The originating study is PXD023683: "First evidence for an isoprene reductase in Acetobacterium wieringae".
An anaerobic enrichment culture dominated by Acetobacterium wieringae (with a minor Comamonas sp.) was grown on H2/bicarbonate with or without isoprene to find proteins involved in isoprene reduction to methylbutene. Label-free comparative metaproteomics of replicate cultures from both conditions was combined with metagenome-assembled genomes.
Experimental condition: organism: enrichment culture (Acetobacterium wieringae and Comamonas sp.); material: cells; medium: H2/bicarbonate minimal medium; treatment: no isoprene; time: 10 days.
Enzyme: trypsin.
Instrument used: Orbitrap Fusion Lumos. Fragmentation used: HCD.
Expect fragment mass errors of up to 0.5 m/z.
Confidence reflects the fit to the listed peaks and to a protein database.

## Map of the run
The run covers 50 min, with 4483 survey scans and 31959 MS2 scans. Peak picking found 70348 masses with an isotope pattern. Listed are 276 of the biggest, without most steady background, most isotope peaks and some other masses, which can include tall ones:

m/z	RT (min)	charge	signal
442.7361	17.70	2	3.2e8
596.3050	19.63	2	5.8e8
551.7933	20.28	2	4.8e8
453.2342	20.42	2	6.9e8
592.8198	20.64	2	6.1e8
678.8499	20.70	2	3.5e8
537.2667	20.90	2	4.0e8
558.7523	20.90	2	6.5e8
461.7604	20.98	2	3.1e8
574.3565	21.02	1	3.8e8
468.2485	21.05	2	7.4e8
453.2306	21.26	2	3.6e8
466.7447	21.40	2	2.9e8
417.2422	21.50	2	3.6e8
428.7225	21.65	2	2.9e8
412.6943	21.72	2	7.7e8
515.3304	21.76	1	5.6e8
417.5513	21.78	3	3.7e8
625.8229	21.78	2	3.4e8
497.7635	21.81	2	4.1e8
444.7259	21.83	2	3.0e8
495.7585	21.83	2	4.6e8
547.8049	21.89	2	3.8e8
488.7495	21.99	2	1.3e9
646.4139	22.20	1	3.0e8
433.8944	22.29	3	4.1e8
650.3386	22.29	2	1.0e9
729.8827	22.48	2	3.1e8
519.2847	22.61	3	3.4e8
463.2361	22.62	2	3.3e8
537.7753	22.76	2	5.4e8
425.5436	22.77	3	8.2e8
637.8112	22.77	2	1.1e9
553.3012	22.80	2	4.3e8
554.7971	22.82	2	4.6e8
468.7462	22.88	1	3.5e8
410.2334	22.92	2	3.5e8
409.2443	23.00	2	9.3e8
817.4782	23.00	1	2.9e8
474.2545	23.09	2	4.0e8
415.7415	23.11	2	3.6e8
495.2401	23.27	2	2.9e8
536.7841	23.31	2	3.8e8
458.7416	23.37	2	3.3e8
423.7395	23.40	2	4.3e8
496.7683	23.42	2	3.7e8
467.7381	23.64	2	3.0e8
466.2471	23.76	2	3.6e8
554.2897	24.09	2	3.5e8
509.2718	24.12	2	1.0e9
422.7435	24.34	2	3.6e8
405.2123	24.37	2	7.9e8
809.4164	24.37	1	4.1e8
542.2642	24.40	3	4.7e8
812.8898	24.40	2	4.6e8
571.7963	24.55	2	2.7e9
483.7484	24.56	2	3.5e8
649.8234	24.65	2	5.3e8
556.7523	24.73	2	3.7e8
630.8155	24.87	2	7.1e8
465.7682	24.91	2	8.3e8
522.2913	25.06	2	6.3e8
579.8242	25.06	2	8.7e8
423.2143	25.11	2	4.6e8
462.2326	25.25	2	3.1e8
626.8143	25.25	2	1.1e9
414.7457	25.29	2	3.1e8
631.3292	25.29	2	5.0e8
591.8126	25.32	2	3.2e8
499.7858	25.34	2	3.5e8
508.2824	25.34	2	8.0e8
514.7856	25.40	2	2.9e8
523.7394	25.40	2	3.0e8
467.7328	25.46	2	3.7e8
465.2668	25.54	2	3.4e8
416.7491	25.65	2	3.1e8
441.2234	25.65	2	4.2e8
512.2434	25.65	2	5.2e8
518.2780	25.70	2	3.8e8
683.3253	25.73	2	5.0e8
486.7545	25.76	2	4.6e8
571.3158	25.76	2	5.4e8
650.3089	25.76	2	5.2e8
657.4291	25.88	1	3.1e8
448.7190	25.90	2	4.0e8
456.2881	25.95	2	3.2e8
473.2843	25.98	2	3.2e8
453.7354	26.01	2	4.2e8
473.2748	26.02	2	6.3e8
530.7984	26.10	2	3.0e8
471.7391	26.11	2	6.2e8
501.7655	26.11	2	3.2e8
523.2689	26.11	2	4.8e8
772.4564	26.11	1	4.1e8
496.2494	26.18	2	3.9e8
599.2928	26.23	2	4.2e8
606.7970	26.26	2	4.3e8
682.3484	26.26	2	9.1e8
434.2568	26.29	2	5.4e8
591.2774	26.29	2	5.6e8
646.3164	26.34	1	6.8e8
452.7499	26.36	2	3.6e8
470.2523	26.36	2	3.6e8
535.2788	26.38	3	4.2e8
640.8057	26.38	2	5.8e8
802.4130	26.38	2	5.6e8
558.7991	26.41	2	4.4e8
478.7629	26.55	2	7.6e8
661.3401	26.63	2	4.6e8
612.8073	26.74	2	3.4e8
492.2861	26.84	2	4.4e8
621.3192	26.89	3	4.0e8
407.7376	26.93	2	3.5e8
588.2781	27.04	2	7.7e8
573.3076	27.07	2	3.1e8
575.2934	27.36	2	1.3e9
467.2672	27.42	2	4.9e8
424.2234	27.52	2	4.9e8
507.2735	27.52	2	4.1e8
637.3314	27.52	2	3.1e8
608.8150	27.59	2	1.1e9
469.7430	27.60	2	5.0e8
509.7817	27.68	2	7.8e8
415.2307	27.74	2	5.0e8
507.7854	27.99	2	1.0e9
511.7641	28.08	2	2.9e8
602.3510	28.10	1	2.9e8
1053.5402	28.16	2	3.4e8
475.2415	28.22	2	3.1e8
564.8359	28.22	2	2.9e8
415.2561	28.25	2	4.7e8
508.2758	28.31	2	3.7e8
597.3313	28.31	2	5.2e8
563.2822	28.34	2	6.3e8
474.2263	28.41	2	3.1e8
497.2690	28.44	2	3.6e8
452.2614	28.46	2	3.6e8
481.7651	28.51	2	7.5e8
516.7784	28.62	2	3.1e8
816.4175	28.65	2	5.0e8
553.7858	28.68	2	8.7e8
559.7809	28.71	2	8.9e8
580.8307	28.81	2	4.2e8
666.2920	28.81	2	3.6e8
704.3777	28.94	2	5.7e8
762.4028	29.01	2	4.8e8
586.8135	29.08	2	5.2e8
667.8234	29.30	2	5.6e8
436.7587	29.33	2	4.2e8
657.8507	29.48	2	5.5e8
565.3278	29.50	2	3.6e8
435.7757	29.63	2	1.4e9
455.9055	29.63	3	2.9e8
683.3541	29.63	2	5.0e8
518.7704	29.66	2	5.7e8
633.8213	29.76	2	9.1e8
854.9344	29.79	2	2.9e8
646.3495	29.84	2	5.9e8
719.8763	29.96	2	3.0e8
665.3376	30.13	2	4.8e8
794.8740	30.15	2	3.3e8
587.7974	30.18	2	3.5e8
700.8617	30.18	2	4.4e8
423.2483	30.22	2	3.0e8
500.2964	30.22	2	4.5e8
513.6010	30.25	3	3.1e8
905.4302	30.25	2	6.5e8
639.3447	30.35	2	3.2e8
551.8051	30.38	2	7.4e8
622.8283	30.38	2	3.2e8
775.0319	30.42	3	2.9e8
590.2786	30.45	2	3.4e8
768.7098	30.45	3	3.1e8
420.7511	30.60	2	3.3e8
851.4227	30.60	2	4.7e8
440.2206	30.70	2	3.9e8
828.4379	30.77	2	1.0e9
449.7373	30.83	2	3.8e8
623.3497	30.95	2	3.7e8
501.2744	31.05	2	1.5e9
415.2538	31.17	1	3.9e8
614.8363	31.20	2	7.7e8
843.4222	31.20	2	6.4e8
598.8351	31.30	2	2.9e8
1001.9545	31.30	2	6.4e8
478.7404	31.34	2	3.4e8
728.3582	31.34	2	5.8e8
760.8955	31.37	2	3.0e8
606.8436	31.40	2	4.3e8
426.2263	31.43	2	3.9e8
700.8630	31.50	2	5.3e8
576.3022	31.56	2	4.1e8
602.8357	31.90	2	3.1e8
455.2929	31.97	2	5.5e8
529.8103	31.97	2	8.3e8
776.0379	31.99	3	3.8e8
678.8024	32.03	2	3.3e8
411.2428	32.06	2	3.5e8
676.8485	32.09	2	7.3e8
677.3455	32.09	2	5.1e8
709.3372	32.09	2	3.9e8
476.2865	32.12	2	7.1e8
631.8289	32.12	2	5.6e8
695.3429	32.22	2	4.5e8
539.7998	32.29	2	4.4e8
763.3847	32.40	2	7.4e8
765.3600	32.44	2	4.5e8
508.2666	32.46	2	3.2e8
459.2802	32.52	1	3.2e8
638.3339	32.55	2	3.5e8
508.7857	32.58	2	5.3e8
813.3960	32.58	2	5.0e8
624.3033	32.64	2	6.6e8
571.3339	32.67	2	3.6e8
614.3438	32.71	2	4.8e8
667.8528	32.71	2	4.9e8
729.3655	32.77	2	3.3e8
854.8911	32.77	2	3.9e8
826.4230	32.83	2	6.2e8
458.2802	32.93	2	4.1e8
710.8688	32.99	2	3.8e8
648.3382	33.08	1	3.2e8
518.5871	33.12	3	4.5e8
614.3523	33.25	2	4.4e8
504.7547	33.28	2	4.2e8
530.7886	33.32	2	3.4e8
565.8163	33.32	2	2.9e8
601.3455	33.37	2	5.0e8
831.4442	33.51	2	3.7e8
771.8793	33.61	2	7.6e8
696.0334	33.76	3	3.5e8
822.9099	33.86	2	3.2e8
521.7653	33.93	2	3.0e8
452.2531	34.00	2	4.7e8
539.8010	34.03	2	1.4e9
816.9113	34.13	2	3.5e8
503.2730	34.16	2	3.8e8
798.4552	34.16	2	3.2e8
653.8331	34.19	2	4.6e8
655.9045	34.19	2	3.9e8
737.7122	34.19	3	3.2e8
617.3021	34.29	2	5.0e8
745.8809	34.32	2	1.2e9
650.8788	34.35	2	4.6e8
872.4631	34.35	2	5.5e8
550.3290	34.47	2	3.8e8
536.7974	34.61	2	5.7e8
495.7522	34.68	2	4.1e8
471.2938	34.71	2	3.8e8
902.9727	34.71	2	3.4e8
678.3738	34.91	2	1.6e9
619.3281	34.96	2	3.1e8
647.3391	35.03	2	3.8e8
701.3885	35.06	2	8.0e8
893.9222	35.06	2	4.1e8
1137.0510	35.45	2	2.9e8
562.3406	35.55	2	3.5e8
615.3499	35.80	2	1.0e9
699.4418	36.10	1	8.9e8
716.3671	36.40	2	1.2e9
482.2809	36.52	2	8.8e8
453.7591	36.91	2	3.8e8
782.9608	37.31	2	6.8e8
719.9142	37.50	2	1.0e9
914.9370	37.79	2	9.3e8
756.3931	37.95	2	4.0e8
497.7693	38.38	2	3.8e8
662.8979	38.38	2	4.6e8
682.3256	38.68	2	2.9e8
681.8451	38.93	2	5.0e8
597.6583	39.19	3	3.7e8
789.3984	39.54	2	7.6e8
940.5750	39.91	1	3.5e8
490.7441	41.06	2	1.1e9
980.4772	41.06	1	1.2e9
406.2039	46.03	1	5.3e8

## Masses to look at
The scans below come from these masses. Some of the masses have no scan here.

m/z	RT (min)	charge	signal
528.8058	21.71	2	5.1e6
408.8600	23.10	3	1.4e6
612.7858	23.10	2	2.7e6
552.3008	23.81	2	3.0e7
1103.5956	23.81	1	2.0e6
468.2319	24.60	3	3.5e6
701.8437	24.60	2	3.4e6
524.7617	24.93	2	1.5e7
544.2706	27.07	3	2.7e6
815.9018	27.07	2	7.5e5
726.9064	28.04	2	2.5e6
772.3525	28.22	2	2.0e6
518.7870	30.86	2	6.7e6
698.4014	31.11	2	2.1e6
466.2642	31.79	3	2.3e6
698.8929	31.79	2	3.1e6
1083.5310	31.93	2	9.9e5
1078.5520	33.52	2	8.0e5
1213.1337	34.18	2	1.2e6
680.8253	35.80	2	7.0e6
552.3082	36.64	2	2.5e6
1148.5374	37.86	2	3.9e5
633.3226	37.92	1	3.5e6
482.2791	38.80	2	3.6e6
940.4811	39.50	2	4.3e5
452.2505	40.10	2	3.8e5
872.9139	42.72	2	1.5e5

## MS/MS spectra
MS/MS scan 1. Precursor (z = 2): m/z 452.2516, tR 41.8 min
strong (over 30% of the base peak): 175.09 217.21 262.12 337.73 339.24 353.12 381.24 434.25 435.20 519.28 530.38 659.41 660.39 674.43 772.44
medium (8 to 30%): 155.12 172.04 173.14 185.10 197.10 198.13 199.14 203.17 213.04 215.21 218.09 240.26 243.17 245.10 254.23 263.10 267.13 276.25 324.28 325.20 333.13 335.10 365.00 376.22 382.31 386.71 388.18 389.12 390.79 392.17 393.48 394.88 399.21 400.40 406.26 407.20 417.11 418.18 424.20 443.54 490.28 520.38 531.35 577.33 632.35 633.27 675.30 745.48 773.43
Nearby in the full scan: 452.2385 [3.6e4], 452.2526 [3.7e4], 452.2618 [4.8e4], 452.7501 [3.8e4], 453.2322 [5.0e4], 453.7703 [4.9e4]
Fragment annotation: no ion series assigned
Rank 1: no reliable match

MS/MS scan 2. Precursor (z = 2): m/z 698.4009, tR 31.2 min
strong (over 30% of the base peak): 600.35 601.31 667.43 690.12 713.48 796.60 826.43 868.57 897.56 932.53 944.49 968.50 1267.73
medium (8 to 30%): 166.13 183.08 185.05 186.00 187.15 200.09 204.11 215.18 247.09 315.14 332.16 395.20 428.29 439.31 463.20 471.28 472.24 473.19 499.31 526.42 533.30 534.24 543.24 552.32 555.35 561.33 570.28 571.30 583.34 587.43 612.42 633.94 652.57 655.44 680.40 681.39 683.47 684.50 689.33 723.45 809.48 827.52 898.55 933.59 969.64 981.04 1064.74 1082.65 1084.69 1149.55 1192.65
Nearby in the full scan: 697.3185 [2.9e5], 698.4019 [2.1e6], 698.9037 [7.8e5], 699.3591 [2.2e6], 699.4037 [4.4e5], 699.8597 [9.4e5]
Fragment annotation: 204.11 -> y2, 332.16 -> y4, 543.24 -> y6, 600.35 -> y7, 713.48 -> y8, 826.43 -> y9, 897.56 -> y10, 968.50 -> y11, 1267.73 -> y14, 315.14 -> b3, 428.29 -> b4, 499.31 -> b5, 570.28 -> b6, 683.47 -> b7, 796.60 -> b8, 1064.74 -> b11, 1192.65 -> b13, 187.15 -> y2-NH3, 583.34 -> y7-NH3, 809.48 -> y9-NH3, 552.32 -> b6-H2O, 932.53 -> b10-H2O, 471.28 -> a5, 689.33 -> p-H2O++, 601.31 -> y7 isotope, 898.55 -> y10 isotope, 969.64 -> y11 isotope
Rank 1: KGELAALIGPNGAGK - 99%

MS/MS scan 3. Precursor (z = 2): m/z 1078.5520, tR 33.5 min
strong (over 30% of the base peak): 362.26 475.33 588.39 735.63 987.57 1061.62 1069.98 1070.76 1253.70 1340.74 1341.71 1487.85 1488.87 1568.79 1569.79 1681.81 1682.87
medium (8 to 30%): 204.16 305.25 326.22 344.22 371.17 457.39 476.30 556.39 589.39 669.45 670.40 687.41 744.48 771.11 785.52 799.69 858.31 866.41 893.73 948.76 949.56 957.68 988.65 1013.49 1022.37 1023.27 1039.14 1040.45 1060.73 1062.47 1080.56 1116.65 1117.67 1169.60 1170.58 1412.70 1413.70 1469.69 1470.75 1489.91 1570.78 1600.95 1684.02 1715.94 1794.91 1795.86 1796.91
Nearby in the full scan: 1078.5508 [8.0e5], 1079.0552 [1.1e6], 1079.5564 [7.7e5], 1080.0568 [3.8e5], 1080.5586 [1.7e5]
Fragment annotation: 204.16 -> y2, 305.25 -> y3, 362.26 -> y4, 475.33 -> y5, 588.39 -> y6, 687.41 -> y7, 744.48 -> y8, 987.57 -> y10, 1116.65 -> y11, 1253.70 -> y12, 1340.74 -> y13, 1487.85 -> y14, 1600.95 -> y15, 858.31 -> y16++, 893.73 -> y17++, 957.68 -> y18++, 371.17 -> b3, 556.39 -> b5, 669.45 -> b6, 1040.45 -> b9, 1169.60 -> b10, 1412.70 -> b12, 1469.69 -> b13, 1568.79 -> b14, 1681.81 -> b15, 1794.91 -> b16, 344.22 -> y4-H2O, 457.39 -> y5-H2O, 1470.75 -> y14-NH3, 948.76 -> y18-H2O++, 735.63 -> b13++ or y14-H2O++, 1069.98 -> p-H2O++, 476.30 -> y5 isotope, 589.39 -> y6 isotope, 670.40 -> b6 isotope, 988.65 -> y10 isotope, 1117.67 -> y11 isotope, 1170.58 -> b10 isotope, 1341.71 -> y13 isotope, 1413.70 -> b12 isotope, 1488.87 -> y14 isotope, 1569.79 -> b14 isotope, 1682.87 -> b15 isotope, 1795.86 -> b16 isotope
Rank 1: LEQANLFSHENEGVIIGTGK - 99%

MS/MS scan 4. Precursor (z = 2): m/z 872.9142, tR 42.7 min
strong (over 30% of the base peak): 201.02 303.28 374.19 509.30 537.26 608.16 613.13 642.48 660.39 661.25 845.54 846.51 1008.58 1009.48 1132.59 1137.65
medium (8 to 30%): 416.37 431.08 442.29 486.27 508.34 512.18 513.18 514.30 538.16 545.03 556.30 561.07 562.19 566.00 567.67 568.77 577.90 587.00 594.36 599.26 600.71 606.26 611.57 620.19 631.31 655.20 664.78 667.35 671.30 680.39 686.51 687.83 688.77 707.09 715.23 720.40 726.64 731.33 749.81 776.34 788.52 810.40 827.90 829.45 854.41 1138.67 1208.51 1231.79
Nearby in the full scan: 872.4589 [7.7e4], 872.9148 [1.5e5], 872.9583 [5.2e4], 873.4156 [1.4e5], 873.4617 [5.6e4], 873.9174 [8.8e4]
Fragment annotation: 303.28 -> y3, 416.37 -> y4, 660.39 -> y6, 788.52 -> y8, 845.54 -> y9, 1008.58 -> y10, 1137.65 -> y11, 686.51 -> y13++, 374.19 -> b3, 537.26 -> b4, 608.16 -> b5, 642.48 -> y6-H2O, 538.16 -> b4 isotope, 661.25 -> y6 isotope, 846.51 -> y9 isotope, 1009.48 -> y10 isotope, 1138.67 -> y11 isotope
Rank 1: [Gln->pyro-Glu]-QFDYAEYGGAPFLGVK - 99%

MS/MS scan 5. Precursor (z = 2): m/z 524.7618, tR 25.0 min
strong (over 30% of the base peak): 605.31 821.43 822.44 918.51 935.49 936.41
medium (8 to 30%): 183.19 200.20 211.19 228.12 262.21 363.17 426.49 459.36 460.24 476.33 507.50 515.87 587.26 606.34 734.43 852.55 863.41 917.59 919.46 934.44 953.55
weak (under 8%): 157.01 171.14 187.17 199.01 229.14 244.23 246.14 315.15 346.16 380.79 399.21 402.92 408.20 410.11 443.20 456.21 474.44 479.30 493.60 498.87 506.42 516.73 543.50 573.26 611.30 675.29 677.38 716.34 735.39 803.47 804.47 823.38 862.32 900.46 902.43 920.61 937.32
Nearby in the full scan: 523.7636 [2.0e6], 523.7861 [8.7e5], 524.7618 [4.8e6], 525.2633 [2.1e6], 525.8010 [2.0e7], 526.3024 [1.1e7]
Fragment annotation: 262.21 -> y2, 363.17 -> y3, 476.33 -> y4, 605.31 -> y5, 734.43 -> y6, 821.43 -> y7, 935.49 -> y8, 228.12 -> b2, 315.15 -> b3, 573.26 -> b5, 902.43 -> b8, 244.23 -> y2-H2O, 346.16 -> y3-NH3, 587.26 -> y5-H2O, 716.34 -> y6-H2O, 803.47 -> y7-H2O, 804.47 -> y7-NH3, 211.19 -> b2-NH3, 200.20 -> a2, 459.36 -> y4-NH3 or y8-H2O++, 515.87 -> p-H2O++, 606.34 -> y5 isotope, 735.39 -> y6 isotope, 822.44 -> y7 isotope, 936.41 -> y8 isotope
Rank 1: INSEELTDK - 99%

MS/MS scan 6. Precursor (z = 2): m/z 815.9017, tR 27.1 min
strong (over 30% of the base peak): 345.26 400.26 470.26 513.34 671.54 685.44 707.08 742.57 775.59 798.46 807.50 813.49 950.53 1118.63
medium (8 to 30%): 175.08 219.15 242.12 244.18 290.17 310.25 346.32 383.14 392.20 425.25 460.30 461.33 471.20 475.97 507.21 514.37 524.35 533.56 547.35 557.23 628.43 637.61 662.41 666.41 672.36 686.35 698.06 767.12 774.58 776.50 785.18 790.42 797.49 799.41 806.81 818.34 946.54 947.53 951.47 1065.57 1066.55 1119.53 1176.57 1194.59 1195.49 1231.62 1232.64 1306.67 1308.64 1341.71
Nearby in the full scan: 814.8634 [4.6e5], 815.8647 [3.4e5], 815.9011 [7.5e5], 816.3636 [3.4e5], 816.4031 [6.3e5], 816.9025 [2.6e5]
Fragment annotation: 175.08 -> y1, 400.26 -> y3, 513.34 -> y4, 628.43 -> y5, 685.44 -> y6, 813.49 -> y7, 950.53 -> y8, 475.97 -> y8++, 1065.57 -> y9, 533.56 -> y9++, 1194.59 -> y10, 1341.71 -> y11, 671.54 -> y11++, 707.08 -> y12++, 742.57 -> y13++, 219.15 -> b2, 290.17 -> b3, 818.34 -> b7, 946.54 -> b8, 1118.63 -> b10, 1231.62 -> b11, 1176.57 -> y10-H2O, 790.42 -> a7, 806.81 -> p-H2O++, 514.37 -> y4 isotope, 686.35 -> y6 isotope, 947.53 -> b8 isotope, 951.47 -> y8 isotope, 1066.55 -> y9 isotope, 1119.53 -> b10 isotope, 1195.49 -> y10 isotope, 1232.64 -> b11 isotope
Rank 1: FAAFEDHKGDIPQR - 99%

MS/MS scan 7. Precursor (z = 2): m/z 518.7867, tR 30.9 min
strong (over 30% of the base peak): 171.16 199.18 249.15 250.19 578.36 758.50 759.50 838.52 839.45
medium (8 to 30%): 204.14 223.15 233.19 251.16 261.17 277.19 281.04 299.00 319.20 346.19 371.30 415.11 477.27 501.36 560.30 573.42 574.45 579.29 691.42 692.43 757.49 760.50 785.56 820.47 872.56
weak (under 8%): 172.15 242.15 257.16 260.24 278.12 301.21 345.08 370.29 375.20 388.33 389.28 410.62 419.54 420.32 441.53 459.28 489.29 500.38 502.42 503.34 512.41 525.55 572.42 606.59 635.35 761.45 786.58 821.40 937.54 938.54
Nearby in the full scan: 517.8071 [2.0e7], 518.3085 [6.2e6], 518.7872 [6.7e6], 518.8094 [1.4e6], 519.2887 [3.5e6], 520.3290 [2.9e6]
Fragment annotation: 204.14 -> y2, 319.20 -> y3, 420.32 -> y4, 477.27 -> y5, 578.36 -> y6, 691.42 -> y7, 838.52 -> y8, 937.54 -> y9, 199.18 -> b2, 301.21 -> y3-H2O, 820.47 -> y8-H2O, 872.56 -> b9-H2O, 171.16 -> a2, 346.19 -> b3 or y7++, 560.30 -> b5 or y6-H2O, 579.29 -> y6 isotope, 692.43 -> y7 isotope, 839.45 -> y8 isotope, 938.54 -> y9 isotope
Rank 1: VVFITGTN[Deamidated]GK - 99%

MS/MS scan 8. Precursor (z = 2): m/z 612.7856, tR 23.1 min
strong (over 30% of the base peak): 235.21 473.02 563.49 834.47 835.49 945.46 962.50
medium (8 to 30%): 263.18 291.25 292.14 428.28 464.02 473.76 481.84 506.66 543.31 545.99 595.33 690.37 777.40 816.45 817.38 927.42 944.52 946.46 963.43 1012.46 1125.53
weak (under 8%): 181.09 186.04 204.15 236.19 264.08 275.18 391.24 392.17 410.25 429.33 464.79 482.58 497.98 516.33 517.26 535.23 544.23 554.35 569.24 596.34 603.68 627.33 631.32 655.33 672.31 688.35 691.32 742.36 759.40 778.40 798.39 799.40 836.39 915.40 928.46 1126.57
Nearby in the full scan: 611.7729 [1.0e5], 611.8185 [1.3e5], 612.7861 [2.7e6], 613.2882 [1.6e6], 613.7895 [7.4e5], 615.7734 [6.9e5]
Fragment annotation: 204.15 -> y2, 291.25 -> y3, 428.28 -> y4, 543.31 -> y5, 690.37 -> y6, 777.40 -> y7, 834.47 -> y8, 962.50 -> y9, 481.84 -> y9++, 1125.53 -> y10, 563.49 -> y10++, 263.18 -> b2, 391.24 -> b3, 535.23 -> b5, 410.25 -> y4-H2O, 672.31 -> y6-H2O, 759.40 -> y7-H2O, 816.45 -> y8-H2O, 944.52 -> y9-H2O, 945.46 -> y9-NH3, 517.26 -> b5-H2O, 235.21 -> a2, 429.33 -> y4 isotope, 691.32 -> y6 isotope, 778.40 -> y7 isotope, 835.49 -> y8 isotope, 946.46 -> y9-NH3 isotope, 963.43 -> y9 isotope, 1126.57 -> y10 isotope
Rank 1: VYQGSFDHSGK - 99%

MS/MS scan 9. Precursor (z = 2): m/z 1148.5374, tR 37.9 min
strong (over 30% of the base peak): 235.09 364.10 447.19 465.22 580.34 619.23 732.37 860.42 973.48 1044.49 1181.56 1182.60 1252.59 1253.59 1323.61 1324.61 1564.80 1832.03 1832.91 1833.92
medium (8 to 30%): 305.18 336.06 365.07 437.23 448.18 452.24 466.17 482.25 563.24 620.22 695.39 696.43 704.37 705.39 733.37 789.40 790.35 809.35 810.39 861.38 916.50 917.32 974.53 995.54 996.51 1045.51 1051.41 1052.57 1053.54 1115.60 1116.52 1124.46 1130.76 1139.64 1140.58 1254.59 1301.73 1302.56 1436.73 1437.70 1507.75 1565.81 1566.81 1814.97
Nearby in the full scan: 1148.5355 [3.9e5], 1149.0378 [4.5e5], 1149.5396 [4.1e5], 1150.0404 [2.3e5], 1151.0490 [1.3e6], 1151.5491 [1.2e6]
Fragment annotation: 305.18 -> y3, 452.24 -> y4, 580.34 -> y5, 695.39 -> y6, 809.35 -> y7, 995.54 -> y8, 1124.46 -> y9, 1181.56 -> y10, 1252.59 -> y11, 1323.61 -> y12, 1436.73 -> y13, 1507.75 -> y14, 1564.80 -> y15, 1832.03 -> y18, 916.50 -> y18++, 235.09 -> b2, 364.10 -> b3, 465.22 -> b4, 619.23 -> b6, 732.37 -> b7, 789.40 -> b8, 860.42 -> b9, 973.48 -> b10, 1044.49 -> b11, 1115.60 -> b12, 1301.73 -> b14, 563.24 -> y5-NH3, 1814.97 -> y18-NH3, 447.19 -> b4-H2O, 336.06 -> a3, 437.23 -> a4, 704.37 -> a7, 1139.64 -> p-H2O++, 365.07 -> b3 isotope, 466.17 -> b4 isotope, 620.22 -> b6 isotope, 733.37 -> b7 isotope, 790.35 -> b8 isotope, 810.39 -> y7 isotope, 861.38 -> b9 isotope, 974.53 -> b10 isotope, 996.51 -> y8 isotope, 1045.51 -> b11 isotope, 1116.52 -> b12 isotope, 1182.60 -> y10 isotope, 1253.59 -> y11 isotope, 1302.56 -> b14 isotope, 1324.61 -> y12 isotope, 1437.70 -> y13 isotope, 1565.81 -> y15 isotope, 1832.91 -> y18 isotope
Rank 1: HN[Ammonia-loss]ETPGLGALAAGEWNDQFTGK - 70%

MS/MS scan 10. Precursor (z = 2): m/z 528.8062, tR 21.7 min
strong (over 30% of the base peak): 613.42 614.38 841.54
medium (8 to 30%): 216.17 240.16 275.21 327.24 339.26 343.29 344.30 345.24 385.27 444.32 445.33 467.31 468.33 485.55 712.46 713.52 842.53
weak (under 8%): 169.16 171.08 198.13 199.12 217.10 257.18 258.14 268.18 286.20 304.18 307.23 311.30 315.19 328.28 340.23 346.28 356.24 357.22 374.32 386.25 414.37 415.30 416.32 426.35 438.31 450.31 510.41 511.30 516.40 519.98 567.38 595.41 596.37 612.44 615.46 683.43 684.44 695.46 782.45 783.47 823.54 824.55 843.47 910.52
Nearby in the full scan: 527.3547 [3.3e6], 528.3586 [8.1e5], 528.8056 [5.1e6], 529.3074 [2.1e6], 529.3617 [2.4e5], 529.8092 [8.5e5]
Fragment annotation: 275.21 -> y2, 374.32 -> y3, 445.33 -> y4, 516.40 -> y5, 613.42 -> y6, 712.46 -> y7, 841.54 -> y8, 485.55 -> y9++, 216.17 -> b2, 345.24 -> b3, 444.32 -> b4, 612.44 -> b6, 683.43 -> b7, 782.45 -> b8, 910.52 -> b9, 257.18 -> y2-H2O, 356.24 -> y3-H2O, 596.37 -> y6-NH3, 695.46 -> y7-NH3, 823.54 -> y8-H2O, 198.13 -> b2-H2O, 327.24 -> b3-H2O, 426.35 -> b4-H2O, 416.32 -> a4, 614.38 -> y6 isotope, 684.44 -> b7 isotope, 713.52 -> y7 isotope, 783.47 -> b8 isotope, 842.53 -> y8 isotope
Rank 1: SKEVPAAVQK - 99%

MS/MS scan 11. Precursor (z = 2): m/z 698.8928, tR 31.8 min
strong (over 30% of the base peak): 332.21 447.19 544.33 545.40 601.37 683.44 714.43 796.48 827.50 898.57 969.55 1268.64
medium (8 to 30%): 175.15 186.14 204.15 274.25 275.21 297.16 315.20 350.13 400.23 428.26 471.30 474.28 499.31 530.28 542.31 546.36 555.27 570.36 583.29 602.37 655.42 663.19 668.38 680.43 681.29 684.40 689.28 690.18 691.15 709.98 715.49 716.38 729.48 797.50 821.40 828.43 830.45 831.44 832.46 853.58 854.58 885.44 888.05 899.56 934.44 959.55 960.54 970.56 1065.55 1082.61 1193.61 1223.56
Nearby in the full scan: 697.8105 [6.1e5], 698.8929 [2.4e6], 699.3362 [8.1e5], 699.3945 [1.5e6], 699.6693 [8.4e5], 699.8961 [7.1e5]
Compared with scan 2, this peptide measures about 0.98 Da heavier. The peaks in common include that scan's b3, b4, b5, b6, b7, b8, y2 and y4.
Fragment annotation: 204.15 -> y2, 275.21 -> y3, 332.21 -> y4, 447.19 -> y5, 544.33 -> y6, 601.37 -> y7, 714.43 -> y8, 827.50 -> y9, 898.57 -> y10, 969.55 -> y11, 1082.61 -> y12, 1268.64 -> y14, 186.14 -> b2, 315.20 -> b3, 428.26 -> b4, 499.31 -> b5, 570.36 -> b6, 683.44 -> b7, 796.48 -> b8, 853.58 -> b9, 1065.55 -> b11, 1193.61 -> b13, 297.16 -> b3-H2O, 400.23 -> a4, 471.30 -> a5, 542.31 -> a6, 655.42 -> a7, 690.18 -> p-H2O++, 602.37 -> y7 isotope, 684.40 -> b7 isotope, 715.49 -> y8 isotope, 797.50 -> b8 isotope, 828.43 -> y9 isotope, 899.56 -> y10 isotope, 970.56 -> y11 isotope
Rank 1: KGELAALIGPN[Deamidated]GAGK - 99%

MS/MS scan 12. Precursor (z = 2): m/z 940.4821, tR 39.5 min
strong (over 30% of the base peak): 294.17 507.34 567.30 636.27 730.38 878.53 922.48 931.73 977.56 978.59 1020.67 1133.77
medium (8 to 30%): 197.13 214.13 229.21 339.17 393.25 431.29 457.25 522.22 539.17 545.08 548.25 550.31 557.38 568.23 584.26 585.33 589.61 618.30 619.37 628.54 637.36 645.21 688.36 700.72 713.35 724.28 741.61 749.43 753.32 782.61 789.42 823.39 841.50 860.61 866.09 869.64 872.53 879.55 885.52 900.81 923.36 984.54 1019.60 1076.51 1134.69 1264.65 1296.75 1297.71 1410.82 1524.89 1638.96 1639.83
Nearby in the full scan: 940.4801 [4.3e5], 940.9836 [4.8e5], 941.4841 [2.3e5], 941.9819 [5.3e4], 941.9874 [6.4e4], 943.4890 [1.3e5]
Fragment annotation: 294.17 -> y2, 393.25 -> y3, 507.34 -> y4, 636.27 -> y5, 749.43 -> y6, 878.53 -> y7, 977.56 -> y8, 1076.51 -> y9, 1133.77 -> y10, 1296.75 -> y11, 1410.82 -> y12, 1524.89 -> y13, 1638.96 -> y14, 584.26 -> b5, 618.30 -> y5-H2O, 619.37 -> y5-NH3, 339.17 -> b3-NH3, 730.38 -> b6-NH3, 885.52 -> b8-H2O, 984.54 -> b9-H2O, 214.13 -> a2, 567.30 -> b5-NH3 or y10++, 931.73 -> p-H2O++, 637.36 -> y5 isotope, 879.55 -> y7 isotope, 978.59 -> y8 isotope, 1134.69 -> y10 isotope, 1297.71 -> y11 isotope, 1639.83 -> y14 isotope
Rank 1: QLNNNYGVVEIENVFK - 99%

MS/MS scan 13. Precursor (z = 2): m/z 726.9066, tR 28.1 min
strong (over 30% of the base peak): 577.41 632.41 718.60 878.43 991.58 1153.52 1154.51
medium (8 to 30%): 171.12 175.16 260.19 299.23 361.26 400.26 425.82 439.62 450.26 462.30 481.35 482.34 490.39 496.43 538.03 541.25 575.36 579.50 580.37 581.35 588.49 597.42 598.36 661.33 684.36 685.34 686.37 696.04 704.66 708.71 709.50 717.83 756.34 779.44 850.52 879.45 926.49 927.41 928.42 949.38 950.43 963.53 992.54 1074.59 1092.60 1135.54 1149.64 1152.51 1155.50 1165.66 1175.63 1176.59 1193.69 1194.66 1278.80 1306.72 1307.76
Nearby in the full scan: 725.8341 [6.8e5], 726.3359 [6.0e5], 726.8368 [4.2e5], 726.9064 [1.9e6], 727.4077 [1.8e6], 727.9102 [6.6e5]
Fragment annotation: 260.19 -> y2, 361.26 -> y3, 462.30 -> y4, 575.36 -> y5, 400.26 -> b3, 779.44 -> b6, 878.43 -> b7, 991.58 -> b8, 496.43 -> b8++, 1092.60 -> b9, 1193.69 -> b10, 1306.72 -> b11, 1074.59 -> b9-H2O, 1175.63 -> b10-H2O, 963.53 -> a8, 1165.66 -> a10, 717.83 -> p-H2O++, 879.45 -> b7 isotope, 992.54 -> b8 isotope, 1194.66 -> b10 isotope, 1307.76 -> b11 isotope
Rank 1: RKDESYVITTLK - 99%

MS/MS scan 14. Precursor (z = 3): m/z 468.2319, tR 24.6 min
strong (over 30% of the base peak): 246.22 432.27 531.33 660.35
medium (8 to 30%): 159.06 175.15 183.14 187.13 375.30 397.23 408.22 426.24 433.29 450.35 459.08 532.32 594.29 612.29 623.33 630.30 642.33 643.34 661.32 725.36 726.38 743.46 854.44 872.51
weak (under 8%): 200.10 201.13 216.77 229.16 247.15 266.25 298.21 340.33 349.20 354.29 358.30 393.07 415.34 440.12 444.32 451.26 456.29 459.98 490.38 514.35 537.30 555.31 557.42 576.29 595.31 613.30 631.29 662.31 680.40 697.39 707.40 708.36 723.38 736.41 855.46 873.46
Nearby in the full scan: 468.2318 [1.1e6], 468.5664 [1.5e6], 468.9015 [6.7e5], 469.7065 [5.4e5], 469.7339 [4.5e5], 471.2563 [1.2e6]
Fragment annotation: 175.15 -> y1, 246.22 -> y2, 375.30 -> y3, 432.27 -> y4, 531.33 -> y5, 660.35 -> y6, 187.13 -> b2, 444.32 -> b4, 630.30 -> b6, 743.46 -> b7, 872.51 -> b8, 229.16 -> y2-NH3, 514.35 -> y5-NH3, 642.33 -> y6-H2O, 298.21 -> b3-NH3, 426.24 -> b4-H2O, 555.31 -> b5-H2O, 612.29 -> b6-H2O, 725.36 -> b7-H2O, 854.44 -> b8-H2O, 159.06 -> a2, 433.29 -> y4 isotope, 532.32 -> y5 isotope, 631.29 -> b6 isotope, 643.34 -> y6-H2O isotope, 661.32 -> y6 isotope, 726.38 -> b7-H2O isotope, 873.46 -> b8 isotope
Rank 1: EGKEEGIEVGEAR - 99%

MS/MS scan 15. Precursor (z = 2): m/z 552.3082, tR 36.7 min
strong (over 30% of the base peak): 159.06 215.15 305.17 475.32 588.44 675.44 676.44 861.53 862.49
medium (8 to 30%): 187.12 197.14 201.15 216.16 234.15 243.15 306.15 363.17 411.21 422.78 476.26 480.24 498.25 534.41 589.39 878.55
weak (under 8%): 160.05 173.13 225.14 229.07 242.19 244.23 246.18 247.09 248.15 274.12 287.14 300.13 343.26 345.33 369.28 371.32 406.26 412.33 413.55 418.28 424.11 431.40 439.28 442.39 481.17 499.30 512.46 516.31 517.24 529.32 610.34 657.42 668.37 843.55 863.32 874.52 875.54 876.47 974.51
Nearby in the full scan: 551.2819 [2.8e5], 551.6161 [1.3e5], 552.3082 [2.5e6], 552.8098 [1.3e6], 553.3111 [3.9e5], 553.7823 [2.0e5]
Fragment annotation: 234.15 -> y2, 305.17 -> y3, 418.28 -> y4, 475.32 -> y5, 588.44 -> y6, 675.44 -> y7, 861.53 -> y8, 431.40 -> y8++, 974.51 -> y9, 243.15 -> b2, 516.31 -> b4, 287.14 -> y3-H2O, 657.42 -> y7-H2O, 843.55 -> y8-H2O, 225.14 -> b2-H2O, 411.21 -> b3-H2O, 498.25 -> b4-H2O, 668.37 -> b6-H2O, 215.15 -> a2, 159.06 -> immonium W, 412.33 -> b3-H2O isotope, 476.26 -> y5 isotope, 589.39 -> y6 isotope, 676.44 -> y7 isotope, 862.49 -> y8 isotope
Rank 1: ELWSLGIASK - 99%

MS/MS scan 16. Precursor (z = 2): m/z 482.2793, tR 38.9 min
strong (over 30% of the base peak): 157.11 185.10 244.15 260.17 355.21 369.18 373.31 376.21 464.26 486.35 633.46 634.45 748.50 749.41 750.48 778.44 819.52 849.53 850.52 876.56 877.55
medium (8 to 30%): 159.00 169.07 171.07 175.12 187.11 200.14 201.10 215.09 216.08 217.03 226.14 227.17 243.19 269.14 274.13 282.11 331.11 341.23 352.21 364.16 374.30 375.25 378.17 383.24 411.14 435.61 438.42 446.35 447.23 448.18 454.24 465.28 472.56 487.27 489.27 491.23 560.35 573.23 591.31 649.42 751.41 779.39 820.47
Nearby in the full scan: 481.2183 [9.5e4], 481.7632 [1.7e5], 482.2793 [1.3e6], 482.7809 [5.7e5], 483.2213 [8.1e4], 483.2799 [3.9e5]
Fragment annotation: 260.17 -> y2, 373.31 -> y3, 486.35 -> y4, 633.46 -> y5, 748.50 -> y6, 819.52 -> y7, 876.56 -> y8, 216.08 -> b3, 331.11 -> b4, 591.31 -> b6, 243.19 -> y2-NH3, 355.21 -> y3-H2O, 573.23 -> b6-H2O, 487.27 -> y4 isotope, 749.41 -> y6 isotope, 820.47 -> y7 isotope
Rank 1: SGADFLLIK - 99%

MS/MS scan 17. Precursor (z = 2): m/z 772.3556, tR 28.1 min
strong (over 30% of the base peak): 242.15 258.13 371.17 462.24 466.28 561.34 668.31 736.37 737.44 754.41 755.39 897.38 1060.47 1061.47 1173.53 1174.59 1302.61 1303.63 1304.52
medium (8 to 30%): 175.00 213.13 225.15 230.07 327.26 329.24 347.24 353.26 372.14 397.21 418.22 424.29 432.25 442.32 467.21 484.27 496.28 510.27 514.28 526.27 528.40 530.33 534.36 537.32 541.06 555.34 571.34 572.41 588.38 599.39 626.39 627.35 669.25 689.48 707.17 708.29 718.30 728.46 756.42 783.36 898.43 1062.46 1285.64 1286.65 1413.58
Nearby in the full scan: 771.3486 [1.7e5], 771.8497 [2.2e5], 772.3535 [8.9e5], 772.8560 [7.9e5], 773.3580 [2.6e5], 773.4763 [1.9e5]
Fragment annotation: 175.00 -> y1, 466.28 -> y3, 668.31 -> y5, 783.36 -> y6, 897.38 -> y7, 1060.47 -> y8, 1173.53 -> y9, 1302.61 -> y10, 242.15 -> b2, 371.17 -> b3, 484.27 -> b4, 1413.58 -> y11-NH3, 225.15 -> b2-NH3, 353.26 -> b3-H2O, 669.25 -> y5 isotope, 898.43 -> y7 isotope, 1061.47 -> y8 isotope, 1174.59 -> y9 isotope, 1303.63 -> y10 isotope
Rank 1: IQELYNDSDYQR - 99%

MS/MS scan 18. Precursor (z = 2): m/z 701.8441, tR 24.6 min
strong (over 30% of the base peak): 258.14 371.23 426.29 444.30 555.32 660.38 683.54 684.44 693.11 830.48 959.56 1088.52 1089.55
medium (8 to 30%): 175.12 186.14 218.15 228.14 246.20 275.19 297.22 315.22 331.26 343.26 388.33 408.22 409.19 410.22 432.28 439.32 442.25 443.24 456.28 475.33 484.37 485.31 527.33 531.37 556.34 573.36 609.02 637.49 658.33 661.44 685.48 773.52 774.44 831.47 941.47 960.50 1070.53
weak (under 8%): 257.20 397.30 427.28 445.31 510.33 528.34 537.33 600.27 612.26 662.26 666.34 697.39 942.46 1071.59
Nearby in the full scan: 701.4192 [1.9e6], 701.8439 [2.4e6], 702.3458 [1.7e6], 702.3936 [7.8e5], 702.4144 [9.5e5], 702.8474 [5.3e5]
Same neutral mass as scan 14, at another charge and at about the same time. Recurring here: scan 14's b4, y1, y2, y4, y5 and y6.
Fragment annotation: 175.12 -> y1, 246.20 -> y2, 432.28 -> y4, 531.37 -> y5, 660.38 -> y6, 773.52 -> y7, 830.48 -> y8, 959.56 -> y9, 1088.52 -> y10, 609.02 -> y11++, 637.49 -> y12++, 315.22 -> b3, 444.30 -> b4, 573.36 -> b5, 228.14 -> y2-H2O, 941.47 -> y9-H2O, 1070.53 -> y10-H2O, 297.22 -> b3-H2O, 426.29 -> b4-H2O, 555.32 -> b5-H2O, 612.26 -> b6-H2O, 693.11 -> p-H2O++, 445.31 -> b4 isotope, 661.44 -> y6 isotope, 774.44 -> y7 isotope, 831.47 -> y8 isotope, 960.50 -> y9 isotope, 1089.55 -> y10 isotope
Rank 1: EGKEEGIEVGEAR - 99%

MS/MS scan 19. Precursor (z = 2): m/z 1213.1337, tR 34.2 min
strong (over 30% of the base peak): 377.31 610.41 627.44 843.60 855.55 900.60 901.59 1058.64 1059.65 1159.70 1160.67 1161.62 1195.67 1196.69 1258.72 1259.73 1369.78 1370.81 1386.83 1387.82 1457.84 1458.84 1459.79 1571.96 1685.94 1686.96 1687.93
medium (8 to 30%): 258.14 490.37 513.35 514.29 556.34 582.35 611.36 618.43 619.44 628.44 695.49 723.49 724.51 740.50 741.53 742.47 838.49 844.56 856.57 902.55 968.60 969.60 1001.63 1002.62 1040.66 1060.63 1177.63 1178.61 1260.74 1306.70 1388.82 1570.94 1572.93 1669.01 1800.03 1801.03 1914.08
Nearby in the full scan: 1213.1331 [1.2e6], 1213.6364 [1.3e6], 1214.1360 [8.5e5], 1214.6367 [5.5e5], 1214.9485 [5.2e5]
Fragment annotation: 377.31 -> y3, 490.37 -> y4, 618.43 -> y6, 843.60 -> y8, 900.60 -> y9, 1001.63 -> y10, 1058.64 -> y11, 1159.70 -> y12, 1258.72 -> y13, 1386.83 -> y14, 1457.84 -> y15, 1570.94 -> y16, 1685.94 -> y17, 513.35 -> b5, 627.44 -> b6, 740.50 -> b7, 855.55 -> b8, 968.60 -> b9, 1040.66 -> y11-H2O, 1369.78 -> y14-NH3, 1669.01 -> y17-NH3, 610.41 -> b6-NH3, 723.49 -> b7-NH3, 838.49 -> b8-NH3, 1370.81 -> y14-NH3 isotope
Rank 1: IAAEQNIDLAQVTGTGPQGAITEK - 99%

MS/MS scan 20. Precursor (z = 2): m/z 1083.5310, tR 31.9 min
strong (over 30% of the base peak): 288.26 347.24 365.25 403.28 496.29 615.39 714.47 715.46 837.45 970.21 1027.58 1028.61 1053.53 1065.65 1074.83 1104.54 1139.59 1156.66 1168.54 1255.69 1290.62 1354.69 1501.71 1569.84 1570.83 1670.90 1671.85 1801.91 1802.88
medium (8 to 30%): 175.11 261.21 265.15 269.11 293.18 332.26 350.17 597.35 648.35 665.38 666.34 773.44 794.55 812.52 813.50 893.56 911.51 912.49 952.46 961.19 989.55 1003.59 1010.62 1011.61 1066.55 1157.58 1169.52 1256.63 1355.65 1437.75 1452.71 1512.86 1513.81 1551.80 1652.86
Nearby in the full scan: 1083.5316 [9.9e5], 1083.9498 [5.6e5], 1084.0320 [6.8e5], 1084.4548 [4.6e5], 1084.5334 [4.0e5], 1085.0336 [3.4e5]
Fragment annotation: 175.11 -> y1, 288.26 -> y2, 403.28 -> y3, 615.39 -> y5, 714.47 -> y6, 1027.58 -> y9, 1156.66 -> y10, 1255.69 -> y11, 1354.69 -> y12, 1512.86 -> y14, 1569.84 -> y15, 1670.90 -> y16, 1801.91 -> y17, 970.21 -> y18++, 365.25 -> b3, 496.29 -> b4, 597.35 -> b5, 812.52 -> b8, 911.51 -> b9, 1010.62 -> b10, 1139.59 -> b11, 1452.71 -> b14, 1551.80 -> b15, 1437.75 -> y13-H2O, 1652.86 -> y16-H2O, 961.19 -> y18-H2O++, 347.24 -> b3-H2O, 794.55 -> b8-H2O, 893.56 -> b9-H2O, 1074.83 -> p-H2O++, 715.46 -> y6 isotope, 1011.61 -> b10 isotope, 1028.61 -> y9 isotope, 1157.58 -> y10 isotope, 1256.63 -> y11 isotope, 1355.65 -> y12 isotope, 1513.81 -> y14 isotope, 1570.83 -> y15 isotope, 1671.85 -> y16 isotope, 1802.88 -> y17 isotope
Rank 1: NIHMTGGTVVEPTDVPDDIR - 99%

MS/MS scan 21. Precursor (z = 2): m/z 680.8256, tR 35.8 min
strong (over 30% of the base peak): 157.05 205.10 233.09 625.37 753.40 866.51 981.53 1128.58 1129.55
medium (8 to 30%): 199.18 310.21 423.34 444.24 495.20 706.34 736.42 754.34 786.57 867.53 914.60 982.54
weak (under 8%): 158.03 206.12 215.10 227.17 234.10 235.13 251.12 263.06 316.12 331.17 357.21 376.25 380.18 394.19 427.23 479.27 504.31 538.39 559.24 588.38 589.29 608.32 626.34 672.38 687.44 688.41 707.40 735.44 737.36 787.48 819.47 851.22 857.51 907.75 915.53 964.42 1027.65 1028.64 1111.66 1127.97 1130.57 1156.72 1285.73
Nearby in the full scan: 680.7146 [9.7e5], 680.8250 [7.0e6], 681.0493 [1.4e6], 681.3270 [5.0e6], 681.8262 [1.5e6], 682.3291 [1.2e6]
Fragment annotation: 310.21 -> y2, 423.34 -> y3, 538.39 -> y4, 625.37 -> y5, 753.40 -> y6, 866.51 -> y7, 981.53 -> y8, 1128.58 -> y9, 233.09 -> b2, 380.18 -> b3, 495.20 -> b4, 736.42 -> b6, 735.44 -> y6-H2O, 964.42 -> y8-NH3, 1111.66 -> y9-NH3, 215.10 -> b2-H2O, 205.10 -> a2, 626.34 -> y5 isotope, 737.36 -> b6 isotope, 754.34 -> y6 isotope, 867.53 -> y7 isotope, 982.54 -> y8 isotope, 1129.55 -> y9 isotope
Rank 1: TMFDIQSDIYK - 99%

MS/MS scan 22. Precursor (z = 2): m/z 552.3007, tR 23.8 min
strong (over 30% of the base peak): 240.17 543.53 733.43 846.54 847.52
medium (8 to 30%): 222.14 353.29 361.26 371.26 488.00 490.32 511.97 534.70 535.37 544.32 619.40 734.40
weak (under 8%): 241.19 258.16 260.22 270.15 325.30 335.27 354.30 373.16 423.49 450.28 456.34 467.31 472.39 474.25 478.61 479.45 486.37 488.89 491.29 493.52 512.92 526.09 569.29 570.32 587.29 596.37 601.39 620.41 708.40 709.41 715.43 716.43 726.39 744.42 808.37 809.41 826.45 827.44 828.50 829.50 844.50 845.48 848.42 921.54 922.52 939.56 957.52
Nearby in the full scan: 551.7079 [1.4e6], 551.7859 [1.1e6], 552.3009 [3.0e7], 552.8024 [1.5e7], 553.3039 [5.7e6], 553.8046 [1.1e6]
Fragment annotation: 260.22 -> y2, 361.26 -> y3, 490.32 -> y4, 619.40 -> y5, 733.43 -> y6, 846.54 -> y7, 488.00 -> y8++, 258.16 -> b2, 371.26 -> b3, 844.50 -> b7, 472.39 -> y4-H2O, 601.39 -> y5-H2O, 716.43 -> y6-NH3, 828.50 -> y7-H2O, 240.17 -> b2-H2O, 353.29 -> b3-H2O, 467.31 -> b4-H2O, 596.37 -> b5-H2O, 726.39 -> b6-NH3, 826.45 -> b7-H2O, 939.56 -> b8-H2O, 543.53 -> p-H2O++, 491.29 -> y4 isotope, 620.41 -> y5 isotope, 734.40 -> y6 isotope, 847.52 -> y7 isotope
Rank 1: EKLNEETLK - 99%

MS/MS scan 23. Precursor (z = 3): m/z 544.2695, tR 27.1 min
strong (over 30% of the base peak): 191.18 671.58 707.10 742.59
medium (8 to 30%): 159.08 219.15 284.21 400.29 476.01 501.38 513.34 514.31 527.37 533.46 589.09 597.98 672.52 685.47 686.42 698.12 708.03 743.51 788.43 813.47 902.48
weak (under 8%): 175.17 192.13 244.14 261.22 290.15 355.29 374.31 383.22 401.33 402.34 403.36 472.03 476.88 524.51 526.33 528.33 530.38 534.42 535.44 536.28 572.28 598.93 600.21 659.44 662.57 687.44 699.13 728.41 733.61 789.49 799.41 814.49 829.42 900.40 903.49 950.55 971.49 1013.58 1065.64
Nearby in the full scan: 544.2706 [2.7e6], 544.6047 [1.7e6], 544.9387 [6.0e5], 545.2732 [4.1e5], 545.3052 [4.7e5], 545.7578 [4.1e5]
Same neutral mass as scan 6, in a different charge state and at about the same time. Shared peaks include that scan's y7, y8, y8++, y9, y9++, y11++, y12++ and y13++.
Fragment annotation: 175.17 -> y1, 400.29 -> y3, 513.34 -> y4, 685.47 -> y6, 813.47 -> y7, 950.55 -> y8, 476.01 -> y8++, 1065.64 -> y9, 533.46 -> y9++, 597.98 -> y10++, 671.58 -> y11++, 707.10 -> y12++, 742.59 -> y13++, 219.15 -> b2, 290.15 -> b3, 383.22 -> y3-NH3, 698.12 -> y12-H2O++, 191.18 -> a2, 401.33 -> y3 isotope, 686.42 -> y6 isotope, 814.49 -> y7 isotope
Rank 1: FAAFEDHKGDIPQR - 99%

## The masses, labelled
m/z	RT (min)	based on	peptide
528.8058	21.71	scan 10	SKEVPAAVQK
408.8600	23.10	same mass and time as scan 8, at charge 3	VYQGSFDHSGK
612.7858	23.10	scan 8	VYQGSFDHSGK
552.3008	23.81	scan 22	EKLNEETLK
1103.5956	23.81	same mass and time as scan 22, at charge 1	EKLNEETLK
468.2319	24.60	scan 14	EGKEEGIEVGEAR
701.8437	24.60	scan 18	EGKEEGIEVGEAR
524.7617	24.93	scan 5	INSEELTDK
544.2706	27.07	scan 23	FAAFEDHKGDIPQR
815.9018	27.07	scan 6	FAAFEDHKGDIPQR
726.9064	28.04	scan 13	RKDESYVITTLK
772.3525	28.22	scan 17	IQELYNDSDYQR
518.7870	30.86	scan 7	VVFITGTN[Deamidated]GK
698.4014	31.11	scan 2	KGELAALIGPNGAGK
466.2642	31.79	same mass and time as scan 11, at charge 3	KGELAALIGPN[Deamidated]GAGK
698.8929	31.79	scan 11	KGELAALIGPN[Deamidated]GAGK
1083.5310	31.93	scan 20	NIHMTGGTVVEPTDVPDDIR
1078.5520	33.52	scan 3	LEQANLFSHENEGVIIGTGK
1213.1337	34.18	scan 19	IAAEQNIDLAQVTGTGPQGAITEK
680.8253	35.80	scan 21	TMFDIQSDIYK
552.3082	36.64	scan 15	ELWSLGIASK
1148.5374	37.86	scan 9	HN[Ammonia-loss]ETPGLGALAAGEWNDQFTGK (uncertain)
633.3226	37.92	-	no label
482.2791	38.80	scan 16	SGADFLLIK
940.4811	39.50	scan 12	QLNNNYGVVEIENVFK
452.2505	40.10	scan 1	no label
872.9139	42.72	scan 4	[Gln->pyro-Glu]-QFDYAEYGGAPFLGVK